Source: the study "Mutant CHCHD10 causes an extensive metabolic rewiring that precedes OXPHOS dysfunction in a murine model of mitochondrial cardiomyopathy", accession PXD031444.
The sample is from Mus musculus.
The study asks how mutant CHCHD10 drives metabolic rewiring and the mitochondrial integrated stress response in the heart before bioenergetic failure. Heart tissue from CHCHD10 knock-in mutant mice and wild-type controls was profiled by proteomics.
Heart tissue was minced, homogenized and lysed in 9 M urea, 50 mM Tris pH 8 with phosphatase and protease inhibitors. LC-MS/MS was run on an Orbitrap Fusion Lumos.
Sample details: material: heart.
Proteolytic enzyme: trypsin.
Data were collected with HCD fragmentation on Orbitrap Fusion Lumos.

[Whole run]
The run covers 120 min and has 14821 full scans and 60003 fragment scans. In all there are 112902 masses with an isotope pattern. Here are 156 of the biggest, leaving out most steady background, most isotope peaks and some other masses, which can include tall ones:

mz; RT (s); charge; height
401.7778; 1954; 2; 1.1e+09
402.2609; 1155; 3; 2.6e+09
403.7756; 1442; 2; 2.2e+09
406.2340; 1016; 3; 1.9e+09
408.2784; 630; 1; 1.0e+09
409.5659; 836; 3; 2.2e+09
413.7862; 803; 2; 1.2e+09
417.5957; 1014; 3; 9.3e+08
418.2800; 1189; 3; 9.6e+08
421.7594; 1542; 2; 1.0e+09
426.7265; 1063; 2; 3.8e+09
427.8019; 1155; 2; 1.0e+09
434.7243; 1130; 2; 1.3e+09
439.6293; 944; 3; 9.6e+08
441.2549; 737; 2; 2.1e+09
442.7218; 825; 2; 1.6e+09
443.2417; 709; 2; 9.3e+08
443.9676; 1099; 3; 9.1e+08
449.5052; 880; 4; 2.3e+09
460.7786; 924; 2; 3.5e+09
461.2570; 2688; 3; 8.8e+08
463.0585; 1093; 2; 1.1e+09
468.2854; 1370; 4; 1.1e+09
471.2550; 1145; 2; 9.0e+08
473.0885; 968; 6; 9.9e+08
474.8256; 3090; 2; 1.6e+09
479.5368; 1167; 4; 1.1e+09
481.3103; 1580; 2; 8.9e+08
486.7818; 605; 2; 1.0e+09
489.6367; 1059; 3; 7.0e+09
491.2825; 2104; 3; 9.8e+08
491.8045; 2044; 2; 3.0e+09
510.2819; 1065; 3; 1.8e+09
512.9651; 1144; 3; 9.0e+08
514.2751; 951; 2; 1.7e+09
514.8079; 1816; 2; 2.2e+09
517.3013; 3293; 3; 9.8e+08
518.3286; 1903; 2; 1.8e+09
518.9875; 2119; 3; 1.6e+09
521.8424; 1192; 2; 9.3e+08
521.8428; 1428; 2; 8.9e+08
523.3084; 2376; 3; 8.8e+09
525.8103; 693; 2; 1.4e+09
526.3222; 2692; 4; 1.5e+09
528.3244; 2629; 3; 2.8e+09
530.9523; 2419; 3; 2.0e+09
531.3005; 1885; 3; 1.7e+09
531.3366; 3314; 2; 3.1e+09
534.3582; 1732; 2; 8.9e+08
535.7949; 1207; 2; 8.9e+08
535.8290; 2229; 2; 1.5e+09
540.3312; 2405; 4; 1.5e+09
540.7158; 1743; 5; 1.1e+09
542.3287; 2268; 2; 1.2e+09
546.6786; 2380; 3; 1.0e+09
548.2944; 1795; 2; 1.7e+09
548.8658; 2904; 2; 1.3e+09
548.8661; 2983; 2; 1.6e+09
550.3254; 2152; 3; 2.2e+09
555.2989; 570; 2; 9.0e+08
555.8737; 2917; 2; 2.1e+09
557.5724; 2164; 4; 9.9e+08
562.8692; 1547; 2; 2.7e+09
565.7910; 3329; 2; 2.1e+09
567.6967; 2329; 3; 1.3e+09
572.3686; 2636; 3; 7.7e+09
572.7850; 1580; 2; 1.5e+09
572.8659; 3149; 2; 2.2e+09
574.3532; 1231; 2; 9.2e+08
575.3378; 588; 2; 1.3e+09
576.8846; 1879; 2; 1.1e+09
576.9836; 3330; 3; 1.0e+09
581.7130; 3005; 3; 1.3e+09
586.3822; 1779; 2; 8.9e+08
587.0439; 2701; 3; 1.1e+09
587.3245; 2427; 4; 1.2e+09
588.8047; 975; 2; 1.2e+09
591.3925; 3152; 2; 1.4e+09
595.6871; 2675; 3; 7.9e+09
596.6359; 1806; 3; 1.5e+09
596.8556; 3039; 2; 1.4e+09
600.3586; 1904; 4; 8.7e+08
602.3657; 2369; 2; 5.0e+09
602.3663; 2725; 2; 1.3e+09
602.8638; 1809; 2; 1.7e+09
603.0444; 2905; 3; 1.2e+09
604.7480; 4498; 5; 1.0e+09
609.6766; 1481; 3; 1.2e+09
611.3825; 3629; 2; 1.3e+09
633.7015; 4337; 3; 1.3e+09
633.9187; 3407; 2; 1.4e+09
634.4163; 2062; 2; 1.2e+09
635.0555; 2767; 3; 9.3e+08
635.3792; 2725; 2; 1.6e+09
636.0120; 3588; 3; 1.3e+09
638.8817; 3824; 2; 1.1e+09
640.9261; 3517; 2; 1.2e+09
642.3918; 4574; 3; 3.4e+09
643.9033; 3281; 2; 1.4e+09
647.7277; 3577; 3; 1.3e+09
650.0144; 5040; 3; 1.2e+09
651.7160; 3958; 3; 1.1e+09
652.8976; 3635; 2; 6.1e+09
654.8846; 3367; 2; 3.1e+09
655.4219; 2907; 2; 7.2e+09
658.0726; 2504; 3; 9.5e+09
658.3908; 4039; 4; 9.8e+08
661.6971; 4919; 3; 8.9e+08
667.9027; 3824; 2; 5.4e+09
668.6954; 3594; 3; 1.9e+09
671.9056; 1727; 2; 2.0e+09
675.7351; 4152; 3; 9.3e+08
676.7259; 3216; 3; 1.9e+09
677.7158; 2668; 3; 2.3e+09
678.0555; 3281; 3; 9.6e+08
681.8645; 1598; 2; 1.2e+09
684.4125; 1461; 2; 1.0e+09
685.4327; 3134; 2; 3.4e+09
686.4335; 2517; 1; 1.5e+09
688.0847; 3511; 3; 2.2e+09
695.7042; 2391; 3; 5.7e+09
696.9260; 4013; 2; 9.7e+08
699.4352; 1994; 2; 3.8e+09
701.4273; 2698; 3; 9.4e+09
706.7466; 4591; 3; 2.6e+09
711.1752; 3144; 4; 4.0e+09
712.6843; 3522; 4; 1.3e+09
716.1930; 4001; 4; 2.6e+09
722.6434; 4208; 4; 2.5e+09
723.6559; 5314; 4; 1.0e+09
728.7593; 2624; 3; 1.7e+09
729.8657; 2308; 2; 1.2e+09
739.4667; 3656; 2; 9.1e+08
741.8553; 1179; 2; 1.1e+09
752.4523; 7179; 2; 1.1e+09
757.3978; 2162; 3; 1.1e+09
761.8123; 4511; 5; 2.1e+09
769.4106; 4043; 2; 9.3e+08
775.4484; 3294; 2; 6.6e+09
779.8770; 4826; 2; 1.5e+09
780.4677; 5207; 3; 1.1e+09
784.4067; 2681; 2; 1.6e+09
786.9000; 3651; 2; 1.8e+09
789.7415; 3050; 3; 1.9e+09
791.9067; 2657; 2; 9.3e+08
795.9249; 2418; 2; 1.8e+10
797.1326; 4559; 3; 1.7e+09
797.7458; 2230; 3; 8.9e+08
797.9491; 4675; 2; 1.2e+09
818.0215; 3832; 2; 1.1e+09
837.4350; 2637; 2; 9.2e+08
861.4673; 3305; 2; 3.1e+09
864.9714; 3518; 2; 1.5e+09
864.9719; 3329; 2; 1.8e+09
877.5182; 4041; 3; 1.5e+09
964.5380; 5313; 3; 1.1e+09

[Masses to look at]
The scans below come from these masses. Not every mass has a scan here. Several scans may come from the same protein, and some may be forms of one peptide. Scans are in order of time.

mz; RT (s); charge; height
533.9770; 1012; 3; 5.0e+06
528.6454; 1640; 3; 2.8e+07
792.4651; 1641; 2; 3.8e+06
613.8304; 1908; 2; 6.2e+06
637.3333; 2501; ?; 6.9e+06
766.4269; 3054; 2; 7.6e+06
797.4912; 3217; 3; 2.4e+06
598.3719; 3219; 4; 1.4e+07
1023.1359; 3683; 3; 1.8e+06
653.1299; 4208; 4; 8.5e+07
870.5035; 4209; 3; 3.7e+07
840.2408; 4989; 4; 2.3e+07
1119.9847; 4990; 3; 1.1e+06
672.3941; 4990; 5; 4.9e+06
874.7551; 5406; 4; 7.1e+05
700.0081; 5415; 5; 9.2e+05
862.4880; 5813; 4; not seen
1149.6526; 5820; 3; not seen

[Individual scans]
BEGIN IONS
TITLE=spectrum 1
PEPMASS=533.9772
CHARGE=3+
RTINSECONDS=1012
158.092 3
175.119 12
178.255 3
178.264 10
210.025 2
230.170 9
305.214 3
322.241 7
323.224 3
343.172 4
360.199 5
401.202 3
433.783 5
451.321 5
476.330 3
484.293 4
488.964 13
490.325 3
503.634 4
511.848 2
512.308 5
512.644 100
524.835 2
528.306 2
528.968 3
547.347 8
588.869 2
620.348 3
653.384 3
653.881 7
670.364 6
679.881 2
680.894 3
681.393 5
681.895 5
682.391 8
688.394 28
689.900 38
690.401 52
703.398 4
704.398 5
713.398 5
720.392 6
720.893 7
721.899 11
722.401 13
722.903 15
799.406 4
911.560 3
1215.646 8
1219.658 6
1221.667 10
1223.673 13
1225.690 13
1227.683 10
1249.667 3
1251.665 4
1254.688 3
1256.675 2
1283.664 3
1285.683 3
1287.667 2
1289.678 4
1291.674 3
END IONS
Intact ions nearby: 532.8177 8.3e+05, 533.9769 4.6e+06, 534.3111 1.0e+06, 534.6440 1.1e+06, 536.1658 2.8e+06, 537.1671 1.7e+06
Marked peaks: y1+ +R = 175.12, y3+ +GQ = 360.20, b2++ +[+304.2071]-K[+304.2071]E = 433.78, b3++ +L = 490.33, b4++ +N = 547.35, b7++ +M[+15.9949]GQ = 713.40, y1-NH3+ = 158.09, y3-NH3+ = 343.17, y6-CH4SO+ = 670.36, y7-CH4SO+ = 799.41, b7-H2O++ = 704.40, precursor-CH4SO+++ = 512.64, cleaved tag = 305.21
Top hit: [+304.2071]-K[+304.2071]ELNM[+15.9949]GQR [90%]
From: Medium-chain specific acyl-CoA dehydrogenase, mitochondrial (Acadm, P45952)

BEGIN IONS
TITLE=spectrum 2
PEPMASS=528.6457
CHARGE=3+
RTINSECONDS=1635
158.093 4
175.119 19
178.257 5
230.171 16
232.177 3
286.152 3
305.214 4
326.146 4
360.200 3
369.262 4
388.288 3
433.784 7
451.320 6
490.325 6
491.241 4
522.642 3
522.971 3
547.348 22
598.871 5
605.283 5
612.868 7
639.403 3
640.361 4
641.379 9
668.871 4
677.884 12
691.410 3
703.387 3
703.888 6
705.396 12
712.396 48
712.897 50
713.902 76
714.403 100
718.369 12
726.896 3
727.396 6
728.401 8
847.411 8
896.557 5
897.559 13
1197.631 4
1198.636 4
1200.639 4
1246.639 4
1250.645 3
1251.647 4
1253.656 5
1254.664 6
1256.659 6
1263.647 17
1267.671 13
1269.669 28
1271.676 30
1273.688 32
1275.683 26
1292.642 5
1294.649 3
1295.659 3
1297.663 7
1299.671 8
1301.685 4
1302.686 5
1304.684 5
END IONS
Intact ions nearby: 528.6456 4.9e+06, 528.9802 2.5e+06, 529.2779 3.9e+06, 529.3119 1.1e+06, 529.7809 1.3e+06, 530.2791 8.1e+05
Relative to scan 1, the neutral mass is about 15.99 Da lighter. The peaks in common include scan 1's b2++, b3++, b4++, y1+ and y3+.
Marked peaks: y1+ +R = 175.12, y3+ +GQ = 360.20, y4+ +M = 491.24, y5+ +N = 605.28, y6+ +L = 718.37, y7+ +E = 847.41, b1++ +[+304.2071]-K[+304.2071] = 369.26, b2++ +E = 433.78, b3++ +L = 490.33, b4++ +N = 547.35, b5++ +M = 612.87, b6++ +G = 641.38, y1-NH3+ = 158.09, y2-NH3+ = 286.15, precursor-H2O+++ = 522.64, precursor-NH3+++ = 522.97, cleaved tag = 305.21
Top hit: [+304.2071]-K[+304.2071]ELNMGQR [99%]
From: Medium-chain specific acyl-CoA dehydrogenase, mitochondrial (Acadm, P45952)

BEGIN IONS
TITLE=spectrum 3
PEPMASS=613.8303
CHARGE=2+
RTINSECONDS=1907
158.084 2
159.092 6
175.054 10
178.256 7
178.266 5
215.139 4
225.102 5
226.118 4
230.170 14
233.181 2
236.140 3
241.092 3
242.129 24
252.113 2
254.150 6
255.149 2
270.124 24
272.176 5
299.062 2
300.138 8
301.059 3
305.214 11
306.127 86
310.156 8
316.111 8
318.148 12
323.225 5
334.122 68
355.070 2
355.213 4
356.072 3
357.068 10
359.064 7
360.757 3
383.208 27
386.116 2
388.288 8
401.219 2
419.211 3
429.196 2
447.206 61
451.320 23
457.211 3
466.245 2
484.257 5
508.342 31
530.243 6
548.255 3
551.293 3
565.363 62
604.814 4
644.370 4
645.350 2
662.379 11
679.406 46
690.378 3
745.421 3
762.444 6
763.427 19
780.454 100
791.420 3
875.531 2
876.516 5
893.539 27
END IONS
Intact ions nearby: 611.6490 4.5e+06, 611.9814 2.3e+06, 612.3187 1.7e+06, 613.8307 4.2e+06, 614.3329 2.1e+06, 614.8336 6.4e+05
Marked peaks: y1+ +K[+304.2071] = 451.32, y2+ +G = 508.34, y3+ +G = 565.36, y4+ +N = 679.41, y5+ +T = 780.45, y6+ +I = 893.54, b2+ +M[+15.9949]W = 334.12, b3+ +I = 447.21, b4+ +T = 548.26, y4-NH3+ = 662.38, y5-H2O+ = 762.44, y5-NH3+ = 763.43, y6-H2O+ = 875.53, y6-NH3+ = 876.52, b2-CH4SO+ = 270.12, b2-H2O+ = 316.11, b3-CH4SO+ = 383.21, b3-H2O+ = 429.20, b4-CH4SO+ = 484.26, b4-H2O+ = 530.24, a2+ = 306.13, a3+ = 419.21, IT internal = 215.14, WIT internal = 401.22, imm W = 159.09, cleaved tag = 305.21
Top hit: M[+15.9949]WITNGGK[+304.2071] [85%] or MW[+15.9949]ITNGGK[+304.2071] [15%]
These differ only in where the modification sits.
From: Medium-chain specific acyl-CoA dehydrogenase, mitochondrial (Acadm, P45952)

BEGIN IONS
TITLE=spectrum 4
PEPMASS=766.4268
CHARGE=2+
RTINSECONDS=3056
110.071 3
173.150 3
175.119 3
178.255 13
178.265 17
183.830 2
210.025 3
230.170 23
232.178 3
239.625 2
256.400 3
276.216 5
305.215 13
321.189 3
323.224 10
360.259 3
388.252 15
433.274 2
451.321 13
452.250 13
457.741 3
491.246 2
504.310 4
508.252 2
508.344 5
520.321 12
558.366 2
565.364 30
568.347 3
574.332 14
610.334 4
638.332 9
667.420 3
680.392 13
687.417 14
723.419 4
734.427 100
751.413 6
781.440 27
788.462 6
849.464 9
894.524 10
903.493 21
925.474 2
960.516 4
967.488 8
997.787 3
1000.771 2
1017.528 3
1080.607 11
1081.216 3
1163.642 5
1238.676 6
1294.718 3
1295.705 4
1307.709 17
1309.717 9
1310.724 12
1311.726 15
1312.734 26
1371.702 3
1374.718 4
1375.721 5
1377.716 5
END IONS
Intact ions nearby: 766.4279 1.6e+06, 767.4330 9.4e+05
Relative to scan 3, this peptide measures about 305.19 Da heavier. Recurring here: scan 3's y1+, y2+ and y3+.
Marked peaks: y1+ +K[+304.2071] = 451.32, y2+ +G = 508.34, y3+ +G = 565.36, y4+ +N[+0.9840] = 680.39, y5+ +T = 781.44, y6+ +I = 894.52, y7+ +W = 1080.61, b1+ +[+304.2071]-M[+15.9949] = 452.25, b2+ +W = 638.33, b3+ +I = 751.41, b5+ +TN[+0.9840] = 967.49, b2-CH4SO+ = 574.33, b3-CH4SO+ = 687.42, b4-CH4SO+ = 788.46, b5-CH4SO+ = 903.49, b6-CH4SO+ = 960.52, a2+ = 610.33, a3+ = 723.42, precursor-CH4SO++ = 734.43, cleaved tag = 305.22
Top hit: [+304.2071]-M[+15.9949]WITN[+0.9840]GGK[+304.2071] [99%]
From: Medium-chain specific acyl-CoA dehydrogenase, mitochondrial (Acadm, P45952)

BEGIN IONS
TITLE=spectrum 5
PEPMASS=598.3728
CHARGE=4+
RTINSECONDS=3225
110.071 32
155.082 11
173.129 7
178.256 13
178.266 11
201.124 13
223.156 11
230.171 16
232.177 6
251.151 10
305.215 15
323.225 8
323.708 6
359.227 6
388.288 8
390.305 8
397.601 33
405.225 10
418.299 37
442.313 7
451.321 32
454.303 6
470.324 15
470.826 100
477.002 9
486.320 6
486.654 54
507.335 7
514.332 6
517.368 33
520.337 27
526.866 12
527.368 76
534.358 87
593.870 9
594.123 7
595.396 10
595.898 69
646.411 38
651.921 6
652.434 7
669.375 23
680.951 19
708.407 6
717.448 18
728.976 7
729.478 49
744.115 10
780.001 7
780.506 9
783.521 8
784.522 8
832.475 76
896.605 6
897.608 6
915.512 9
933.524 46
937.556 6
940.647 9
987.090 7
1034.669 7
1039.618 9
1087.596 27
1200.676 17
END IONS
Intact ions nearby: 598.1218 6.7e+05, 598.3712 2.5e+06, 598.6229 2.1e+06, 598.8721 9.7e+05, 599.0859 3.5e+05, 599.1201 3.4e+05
Marked peaks: y1+ +K[+304.2071] = 451.32, y2++ +K[+304.2071] = 442.31, y3+ +G = 940.65, y3++ = 470.83, y4++ +I = 527.37, y5++ +H = 595.90, y5+++ = 397.60, y6++ +I = 652.43, y7++ +G = 680.95, y7+++ = 454.30, y8++ +P = 729.48, y8+++ = 486.65, y9++ +T = 780.00, y9+++ = 520.34, y12++ +EAD = 937.56, y13++ +V = 987.09, b1+ +[+304.2071]-I = 418.30, b2+ +V = 517.37, b3+ +E = 646.41, b4+ +A = 717.45, b5+ +D = 832.48, b6+ +T = 933.52, b8+ +PG = 1087.60, b9+ +I = 1200.68, b10++ +H = 669.38, b6-H2O+ = 915.51, a1+ = 390.31, precursor-H2O++++ = 593.87, PG internal = 155.08, IH-CO internal = 223.16, IH internal = 251.15, PGIH internal = 405.23, imm H = 110.07, cleaved tag = 305.22, precursor-H2O++++ isotope = 594.12, y9++ isotope = 780.51
Top hit: [+304.2071]-IVEADTPGIHIGK[+304.2071]K[+304.2071] [99%]
From: Medium-chain specific acyl-CoA dehydrogenase, mitochondrial (Acadm, P45952)

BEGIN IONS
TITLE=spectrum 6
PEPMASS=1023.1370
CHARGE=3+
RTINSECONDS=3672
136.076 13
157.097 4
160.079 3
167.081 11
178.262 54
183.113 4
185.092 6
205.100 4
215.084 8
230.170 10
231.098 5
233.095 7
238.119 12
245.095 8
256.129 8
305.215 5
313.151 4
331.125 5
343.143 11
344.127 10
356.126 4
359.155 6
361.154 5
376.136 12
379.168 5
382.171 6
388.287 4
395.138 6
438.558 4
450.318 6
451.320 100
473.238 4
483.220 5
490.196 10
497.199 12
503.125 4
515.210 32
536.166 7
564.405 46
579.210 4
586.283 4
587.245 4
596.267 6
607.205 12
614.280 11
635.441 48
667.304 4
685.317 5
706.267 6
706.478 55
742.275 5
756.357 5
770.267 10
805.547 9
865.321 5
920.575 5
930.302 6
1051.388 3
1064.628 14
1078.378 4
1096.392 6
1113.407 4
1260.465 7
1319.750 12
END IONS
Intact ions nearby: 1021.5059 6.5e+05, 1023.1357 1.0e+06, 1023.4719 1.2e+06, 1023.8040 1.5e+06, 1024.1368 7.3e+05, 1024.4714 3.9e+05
Marked peaks: y1+ +K[+304.2071] = 451.32, y2+ +I = 564.41, y3+ +A = 635.44, y4+ +A = 706.48, y5+ +V = 805.55, y6+ +D = 920.58, y8+ +GS = 1064.63, y11+ +PSA = 1319.75, b2+ +MT = 233.10, b4+ +EQ = 490.20, b5+ +P = 587.25, b7+ +MM[+15.9949] = 865.32, b9+ +C[+57.0215]A = 1096.39, b2-H2O+ = 215.08, b3-H2O+ = 344.13, b9-H2O+ = 1078.38, a2+ = 205.10, PS-CO internal = 157.10, PS-H2O internal = 167.08, PS internal = 185.09, TE internal = 231.10, PSA-H2O internal = 238.12, PSA internal = 256.13, PSAG internal = 313.15, AGSD internal = 331.13, C[+57.0215]VT-H2O internal = 343.14, TEQ internal = 359.16, C[+57.0215]VT internal = 361.15, PMM[+15.9949] internal = 376.14, C[+57.0215]AY internal = 395.14, PSAGSD internal = 515.21, PMM[+15.9949]C[+57.0215] internal = 536.17, PMM[+15.9949]C[+57.0215]A internal = 607.21, PMM[+15.9949]C[+57.0215]AY internal = 770.27, imm Y = 136.08, cleaved tag = 305.22
Top hit: MTEQPMM[+15.9949]C[+57.0215]AYC[+57.0215]VTEPSAGSDVAAIK[+304.2071] [55%] or MTEQPM[+15.9949]MC[+57.0215]AYC[+57.0215]VTEPSAGSDVAAIK[+304.2071] [40%]
These differ only in where the modification sits.
From: Medium-chain specific acyl-CoA dehydrogenase, mitochondrial (Acadm, P45952)

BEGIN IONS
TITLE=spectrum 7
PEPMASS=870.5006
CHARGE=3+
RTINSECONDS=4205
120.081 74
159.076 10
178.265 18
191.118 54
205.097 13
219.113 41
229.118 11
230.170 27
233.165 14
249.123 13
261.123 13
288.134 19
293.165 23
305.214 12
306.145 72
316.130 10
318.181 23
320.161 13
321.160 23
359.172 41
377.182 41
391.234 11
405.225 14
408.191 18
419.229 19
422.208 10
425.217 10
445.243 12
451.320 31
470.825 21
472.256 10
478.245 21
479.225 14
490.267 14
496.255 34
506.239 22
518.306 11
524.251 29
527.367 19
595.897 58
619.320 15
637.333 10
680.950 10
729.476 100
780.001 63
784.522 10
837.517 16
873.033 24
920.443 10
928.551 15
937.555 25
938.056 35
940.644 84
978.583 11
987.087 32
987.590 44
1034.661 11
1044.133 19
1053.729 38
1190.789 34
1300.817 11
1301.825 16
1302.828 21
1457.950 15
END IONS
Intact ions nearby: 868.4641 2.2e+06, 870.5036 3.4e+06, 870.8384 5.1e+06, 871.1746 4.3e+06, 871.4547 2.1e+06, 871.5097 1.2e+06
Relative to scan 5, this peptide measures about 219.02 Da heavier. Shared peaks include scan 5's y3++, y4++, y5++, y7++, y8++, y9++, y12++ and y13++.
Marked peaks: y1+ +K[+304.2071] = 451.32, y3+ +GK[+304.2071] = 940.64, y3++ = 470.83, y4+ +I = 1053.73, y4++ = 527.37, y5+ +H = 1190.79, y5++ = 595.90, y7++ +GI = 680.95, y8+ +P = 1457.95, y8++ = 729.48, y9++ +T = 780.00, y10++ +D = 837.52, y11++ +A = 873.03, y12++ +E = 937.56, y13++ +V = 987.09, b2+ +AF = 219.11, b3+ +T = 320.16, b4+ +G = 377.18, b5+ +F = 524.25, b6+ +I = 637.33, y12-H2O++ = 928.55, y13-NH3++ = 978.58, b4-H2O+ = 359.17, b5-H2O+ = 506.24, b6-H2O+ = 619.32, a2+ = 191.12, a5+ = 496.26, TG internal = 159.08, GF internal = 205.10, VE internal = 229.12, FT internal = 249.12, FTG-H2O internal = 288.13, FTG internal = 306.15, GFI internal = 318.18, PGIH internal = 405.23, TGFI internal = 419.23, PGIHI internal = 518.31, imm F = 120.08, cleaved tag = 305.21, y12++ isotope = 938.06, y13++ isotope = 987.59
Top hit: AFTGFIVEADTPGIHIGK[+304.2071]K[+304.2071] [99%]
From: Medium-chain specific acyl-CoA dehydrogenase, mitochondrial (Acadm, P45952)

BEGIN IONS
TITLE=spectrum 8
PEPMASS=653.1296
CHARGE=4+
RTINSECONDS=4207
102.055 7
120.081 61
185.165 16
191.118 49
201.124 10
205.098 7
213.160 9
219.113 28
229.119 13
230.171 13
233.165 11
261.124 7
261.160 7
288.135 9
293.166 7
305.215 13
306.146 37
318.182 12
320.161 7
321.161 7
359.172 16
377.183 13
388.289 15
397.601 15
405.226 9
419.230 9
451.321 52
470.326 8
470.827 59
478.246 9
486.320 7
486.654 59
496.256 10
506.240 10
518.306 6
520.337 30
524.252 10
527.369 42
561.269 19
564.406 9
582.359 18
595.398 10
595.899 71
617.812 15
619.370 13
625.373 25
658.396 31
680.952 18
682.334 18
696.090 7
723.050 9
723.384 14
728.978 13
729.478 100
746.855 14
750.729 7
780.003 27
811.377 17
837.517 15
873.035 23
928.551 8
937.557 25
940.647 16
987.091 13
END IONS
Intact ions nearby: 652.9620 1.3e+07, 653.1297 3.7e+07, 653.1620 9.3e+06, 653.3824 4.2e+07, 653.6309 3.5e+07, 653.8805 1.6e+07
The same neutral mass as scan 7, in a different charge state and at about the same time. Recurring here: that scan's y5++, y7++, y8++, y9++, y10++, y11++, y12++ and y13++.
Marked peaks: y1+ +K[+304.2071] = 451.32, y3+ +GK[+304.2071] = 940.65, y3++ = 470.83, y4++ +I = 527.37, y5++ +H = 595.90, y5+++ = 397.60, y7++ +GI = 680.95, y8++ +P = 729.48, y8+++ = 486.65, y9++ +T = 780.00, y9+++ = 520.34, y10++ +D = 837.52, y11++ +A = 873.04, y11+++ = 582.36, y12++ +E = 937.56, y12+++ = 625.37, y13++ +V = 987.09, y13+++ = 658.40, y14+++ +I = 696.09, b2+ +AF = 219.11, b3+ +T = 320.16, b4+ +G = 377.18, b5+ +F = 524.25, y12-H2O++ = 928.55, b4-H2O+ = 359.17, b5-H2O+ = 506.24, a2+ = 191.12, a5+ = 496.26, IV-CO internal = 185.17, VE-CO internal = 201.12, GF internal = 205.10, IV internal = 213.16, VE internal = 229.12, FI-CO internal = 233.17, FI internal = 261.16, FTG-H2O internal = 288.14, FTG internal = 306.15, GFI internal = 318.18, PGIH internal = 405.23, TGFI internal = 419.23, imm E = 102.06, imm F = 120.08, cleaved tag = 305.22
Top hit: AFTGFIVEADTPGIHIGK[+304.2071]K[+304.2071] [99%]
From: Medium-chain specific acyl-CoA dehydrogenase, mitochondrial (Acadm, P45952)

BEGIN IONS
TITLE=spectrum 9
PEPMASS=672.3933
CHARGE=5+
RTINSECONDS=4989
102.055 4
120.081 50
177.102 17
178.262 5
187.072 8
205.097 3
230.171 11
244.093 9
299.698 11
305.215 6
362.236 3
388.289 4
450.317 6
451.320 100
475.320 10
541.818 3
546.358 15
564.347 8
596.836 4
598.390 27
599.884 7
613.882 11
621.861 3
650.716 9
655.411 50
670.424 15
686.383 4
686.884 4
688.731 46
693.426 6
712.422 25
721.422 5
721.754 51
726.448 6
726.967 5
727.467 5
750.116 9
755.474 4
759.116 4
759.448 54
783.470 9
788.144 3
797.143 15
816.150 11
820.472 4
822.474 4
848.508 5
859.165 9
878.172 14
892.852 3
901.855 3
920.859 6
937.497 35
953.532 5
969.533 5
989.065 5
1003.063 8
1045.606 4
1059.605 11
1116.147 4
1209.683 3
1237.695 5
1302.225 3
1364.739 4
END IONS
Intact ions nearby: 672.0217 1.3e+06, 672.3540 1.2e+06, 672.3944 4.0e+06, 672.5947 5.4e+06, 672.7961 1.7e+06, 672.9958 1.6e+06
Marked peaks: y1+ +K[+304.2071] = 451.32, y2+ +F = 598.39, y2++ = 299.70, y3+ +G = 655.41, y4+ +A = 726.45, y5+ +G = 783.47, y7+ +GE = 969.53, y8++ +I = 541.82, b1+ +[+304.2071]-G = 362.24, b2+ +I = 475.32, b3+ +A = 546.36, b4+ +F = 693.43, b5+ +E = 822.47, b6+ +D = 937.50, b8++ +VR = 596.84, b12+++ = 650.72, b13+++ +N = 688.73, b14+++ +V = 721.75, b15+++ +L = 759.45, b16+++ +I = 797.14, b17+++ +G = 816.15, b18+++ +E = 859.17, b19+++ +G = 878.17, b20+++ +A = 901.86, b21+++ +G = 920.86, b10-NH3++ = 686.38, GF-CO internal = 177.10, GE internal = 187.07, GF internal = 205.10, EN internal = 244.09, imm E = 102.06, imm F = 120.08, cleaved tag = 305.22, b10-NH3++ isotope = 686.88
Top hit: [+304.2071]-GIAFEDVRVPK[+304.2071]ENVLIGEGAGFK[+304.2071] [99%]
From: Medium-chain specific acyl-CoA dehydrogenase, mitochondrial (Acadm, P45952)

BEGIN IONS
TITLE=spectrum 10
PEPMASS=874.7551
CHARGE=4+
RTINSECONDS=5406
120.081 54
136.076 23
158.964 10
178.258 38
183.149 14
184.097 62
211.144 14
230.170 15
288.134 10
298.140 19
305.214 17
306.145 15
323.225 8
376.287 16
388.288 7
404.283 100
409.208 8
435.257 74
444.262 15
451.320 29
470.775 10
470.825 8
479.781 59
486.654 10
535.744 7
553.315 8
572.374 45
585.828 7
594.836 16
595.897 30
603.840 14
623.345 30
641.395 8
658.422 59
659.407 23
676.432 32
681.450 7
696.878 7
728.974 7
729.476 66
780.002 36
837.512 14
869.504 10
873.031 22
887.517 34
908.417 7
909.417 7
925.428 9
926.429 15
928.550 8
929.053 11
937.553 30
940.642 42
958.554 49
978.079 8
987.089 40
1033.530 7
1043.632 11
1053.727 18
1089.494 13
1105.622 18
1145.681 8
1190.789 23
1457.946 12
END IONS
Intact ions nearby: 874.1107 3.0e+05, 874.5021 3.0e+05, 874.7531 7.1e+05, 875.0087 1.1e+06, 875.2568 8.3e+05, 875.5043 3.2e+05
Compared with scan 8, this peptide measures about 886.50 Da heavier. Shared peaks include scan 8's y5++, y8++, y8+++, y9++, y10++, y11++, y12++ and y13++. Shifted by that mass: scan 8's b2+ to 1105.62 (b7+ here).
Marked peaks: y1+ +K[+304.2071] = 451.32, y3+ +GK[+304.2071] = 940.64, y3++ = 470.83, y4+ +I = 1053.73, y5+ +H = 1190.79, y5++ = 595.90, y8+ +PGI = 1457.95, y8++ = 729.48, y8+++ = 486.65, y9++ +T = 780.00, y10++ +D = 837.51, y11++ +A = 873.03, y12++ +E = 937.55, y13++ +V = 987.09, y14++ +I = 1043.63, y16++ +GF = 1145.68, b1+ +[+304.2071]-V = 404.28, b3+ +PA = 572.37, b4+ +S = 659.41, b5+ +K[+100.0160] = 887.52, b5++ = 444.26, b6+ +A = 958.55, b6++ = 479.78, b7+ +F = 1105.62, b7++ = 553.32, b8++ +T = 603.84, y12-H2O++ = 928.55, y13-H2O++ = 978.08, b4-H2O+ = 641.40, b5-H2O+ = 869.50, b5-H2O++ = 435.26, b6-H2O++ = 470.78, b8-H2O++ = 594.84, b9-H2O++ = 623.35, b10-H2O++ = 696.88, a1+ = 376.29, FTG-H2O internal = 288.13, FTG internal = 306.15, imm F = 120.08, cleaved tag = 305.21, y12-H2O++ isotope = 929.05
Top hit: [+304.2071]-VPASK[+100.0160]AFTGFIVEADTPGIHIGK[+304.2071]K[+304.2071] [90%]
From: Medium-chain specific acyl-CoA dehydrogenase, mitochondrial (Acadm, P45952)

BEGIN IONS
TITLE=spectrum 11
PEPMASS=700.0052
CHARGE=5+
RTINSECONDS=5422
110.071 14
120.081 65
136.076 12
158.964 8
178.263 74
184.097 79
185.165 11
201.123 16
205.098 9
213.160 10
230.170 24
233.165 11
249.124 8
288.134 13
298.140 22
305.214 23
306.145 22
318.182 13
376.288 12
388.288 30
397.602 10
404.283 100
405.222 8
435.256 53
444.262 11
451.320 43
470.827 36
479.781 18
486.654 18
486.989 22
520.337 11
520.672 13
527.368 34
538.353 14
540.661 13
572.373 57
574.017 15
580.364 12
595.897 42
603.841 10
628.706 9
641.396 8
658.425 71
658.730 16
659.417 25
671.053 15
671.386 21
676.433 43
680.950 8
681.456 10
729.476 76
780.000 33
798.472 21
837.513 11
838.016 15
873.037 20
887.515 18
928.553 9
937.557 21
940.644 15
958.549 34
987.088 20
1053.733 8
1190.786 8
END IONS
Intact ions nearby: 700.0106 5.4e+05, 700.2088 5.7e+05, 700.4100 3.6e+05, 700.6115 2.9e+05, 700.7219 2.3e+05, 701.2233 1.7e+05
Same neutral mass as scan 10, in a different charge state and at about the same time. Recurring here: scan 10's y5++, y8++, y8+++, y9++, y10++, y11++, y12++ and y13++.
Marked peaks: y1+ +K[+304.2071] = 451.32, y3+ +GK[+304.2071] = 940.64, y3++ = 470.83, y4+ +I = 1053.73, y4++ = 527.37, y5+ +H = 1190.79, y5++ = 595.90, y5+++ = 397.60, y7++ +GI = 680.95, y8++ +P = 729.48, y8+++ = 486.65, y9++ +T = 780.00, y9+++ = 520.34, y10++ +D = 837.51, y11++ +A = 873.04, y12++ +E = 937.56, y13++ +V = 987.09, b1+ +[+304.2071]-V = 404.28, b3+ +PA = 572.37, b5+ +SK[+100.0160] = 887.52, b5++ = 444.26, b6+ +A = 958.55, b6++ = 479.78, b8++ +FT = 603.84, y12-H2O++ = 928.55, b4-H2O+ = 641.40, b5-H2O++ = 435.26, a1+ = 376.29, IV-CO internal = 185.17, GF internal = 205.10, IV internal = 213.16, FT internal = 249.12, FTG-H2O internal = 288.13, FTG internal = 306.15, GFI internal = 318.18, PGIH internal = 405.22, imm H = 110.07, imm F = 120.08, cleaved tag = 305.21, y8+++ isotope = 486.99, y9+++ isotope = 520.67, y7++ isotope = 681.46, y10++ isotope = 838.02
Top hit: [+304.2071]-VPASK[+100.0160]AFTGFIVEADTPGIHIGK[+304.2071]K[+304.2071] [90%]
From: Medium-chain specific acyl-CoA dehydrogenase, mitochondrial (Acadm, P45952)

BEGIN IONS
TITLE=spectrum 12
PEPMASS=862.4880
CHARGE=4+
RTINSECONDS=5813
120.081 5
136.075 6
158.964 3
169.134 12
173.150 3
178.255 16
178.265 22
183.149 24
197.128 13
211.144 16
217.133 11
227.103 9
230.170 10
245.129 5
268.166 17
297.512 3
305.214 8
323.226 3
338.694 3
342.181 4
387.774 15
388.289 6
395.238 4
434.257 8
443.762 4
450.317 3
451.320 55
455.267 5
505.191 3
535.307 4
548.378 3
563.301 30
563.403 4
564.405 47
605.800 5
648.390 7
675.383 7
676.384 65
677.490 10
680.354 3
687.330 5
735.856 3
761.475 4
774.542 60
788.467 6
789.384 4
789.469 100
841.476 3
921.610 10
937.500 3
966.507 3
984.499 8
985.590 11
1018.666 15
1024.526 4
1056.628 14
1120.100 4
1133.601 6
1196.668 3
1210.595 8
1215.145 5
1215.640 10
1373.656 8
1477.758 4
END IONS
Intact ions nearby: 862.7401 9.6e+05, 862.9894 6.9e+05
Marked peaks: y1+ +K[+304.2071] = 451.32, y2+ +I = 564.41, y3+ +L = 677.49, y4+ +P = 774.54, y4++ = 387.77, y5+ +F = 921.61, y6+ +P = 1018.67, b1+ +[+304.2071]-E = 434.26, b2+ +E = 563.30, b3+ +I = 676.38, b4+ +I = 789.47, b6+ +PV = 985.59, b7+ +A = 1056.63, b15++ = 1133.60, b16++ +Y = 1215.15, a2+ = 535.31, a3+ = 648.39, a4+ = 761.48, PV-CO internal = 169.13, IP-CO internal = 183.15, PV internal = 197.13, IP internal = 211.14, PF-CO internal = 217.13, PE internal = 227.10, PF internal = 245.13, PVA internal = 268.17, PFP internal = 342.18, PFPL internal = 455.27, PEYD internal = 505.19, PEYDK[+304.2071] internal = 937.50, PEYDK[+304.2071]S internal = 1024.53, imm F = 120.08, imm Y = 136.08, cleaved tag = 305.21, b16++ isotope = 1215.64
Top hit: [+304.2071]-EEIIPVAPEYDK[+304.2071]SGEYPFPLIK[+304.2071] [99%]
From: Medium-chain specific acyl-CoA dehydrogenase, mitochondrial (Acadm, P45952)

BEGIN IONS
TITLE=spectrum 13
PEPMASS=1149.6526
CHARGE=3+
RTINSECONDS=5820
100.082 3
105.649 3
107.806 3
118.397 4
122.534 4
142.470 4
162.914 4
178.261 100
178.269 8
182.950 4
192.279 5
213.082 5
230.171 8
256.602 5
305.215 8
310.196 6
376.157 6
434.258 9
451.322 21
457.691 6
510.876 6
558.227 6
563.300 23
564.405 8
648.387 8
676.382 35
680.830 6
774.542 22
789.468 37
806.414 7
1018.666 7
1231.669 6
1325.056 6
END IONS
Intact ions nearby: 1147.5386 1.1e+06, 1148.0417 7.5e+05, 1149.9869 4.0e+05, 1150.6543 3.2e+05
Same neutral mass as scan 12, at another charge and at about the same time. Recurring here: scan 12's b1+, b2+, b3+, b4+, y1+, y2+, y4+ and y6+.
Marked peaks: y1+ +K[+304.2071] = 451.32, y2+ +I = 564.41, y4+ +PL = 774.54, y6+ +PF = 1018.67, y16++ = 1231.67, b1+ +[+304.2071]-E = 434.26, b2+ +E = 563.30, b3+ +I = 676.38, b4+ +I = 789.47, a3+ = 648.39, cleaved tag = 305.22
Top hit: [+304.2071]-EEIIPVAPEYDK[+304.2071]SGEYPFPLIK[+304.2071] [90%]
From: Medium-chain specific acyl-CoA dehydrogenase, mitochondrial (Acadm, P45952)

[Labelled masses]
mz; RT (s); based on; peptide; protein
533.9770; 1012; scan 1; [+304.2071]-K[+304.2071]ELNM[+15.9949]GQR; Acadm
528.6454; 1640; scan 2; [+304.2071]-K[+304.2071]ELNMGQR; Acadm
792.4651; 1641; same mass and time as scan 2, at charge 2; [+304.2071]-K[+304.2071]ELNMGQR; Acadm
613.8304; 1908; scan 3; M[+15.9949]WITNGGK[+304.2071] (site uncertain); Acadm
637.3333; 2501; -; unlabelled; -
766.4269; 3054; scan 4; [+304.2071]-M[+15.9949]WITN[+0.9840]GGK[+304.2071]; Acadm
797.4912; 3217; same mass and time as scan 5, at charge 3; [+304.2071]-IVEADTPGIHIGK[+304.2071]K[+304.2071]; Acadm
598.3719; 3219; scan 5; [+304.2071]-IVEADTPGIHIGK[+304.2071]K[+304.2071]; Acadm
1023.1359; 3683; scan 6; MTEQPMM[+15.9949]C[+57.0215]AYC[+57.0215]VTEPSAGSDVAAIK[+304.2071] (site uncertain); Acadm
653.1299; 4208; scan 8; AFTGFIVEADTPGIHIGK[+304.2071]K[+304.2071]; Acadm
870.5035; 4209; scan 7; AFTGFIVEADTPGIHIGK[+304.2071]K[+304.2071]; Acadm
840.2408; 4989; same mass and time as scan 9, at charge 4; [+304.2071]-GIAFEDVRVPK[+304.2071]ENVLIGEGAGFK[+304.2071]; Acadm
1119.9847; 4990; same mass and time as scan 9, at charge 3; [+304.2071]-GIAFEDVRVPK[+304.2071]ENVLIGEGAGFK[+304.2071]; Acadm
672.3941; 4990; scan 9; [+304.2071]-GIAFEDVRVPK[+304.2071]ENVLIGEGAGFK[+304.2071]; Acadm
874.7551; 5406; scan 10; [+304.2071]-VPASK[+100.0160]AFTGFIVEADTPGIHIGK[+304.2071]K[+304.2071]; Acadm
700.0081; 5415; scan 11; [+304.2071]-VPASK[+100.0160]AFTGFIVEADTPGIHIGK[+304.2071]K[+304.2071]; Acadm
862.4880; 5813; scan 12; [+304.2071]-EEIIPVAPEYDK[+304.2071]SGEYPFPLIK[+304.2071]; Acadm
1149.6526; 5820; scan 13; [+304.2071]-EEIIPVAPEYDK[+304.2071]SGEYPFPLIK[+304.2071]; Acadm

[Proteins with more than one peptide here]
- Scans 1, 2, 3, 4, 5, 6, 7, 8, 9, 10, 11, 12 and 13: 8 peptides of Medium-chain specific acyl-CoA dehydrogenase, mitochondrial (Acadm, P45952). These scans cover residues 58-79, 149-173, 190-197, 213-243 and 249-271 of its 421 residues.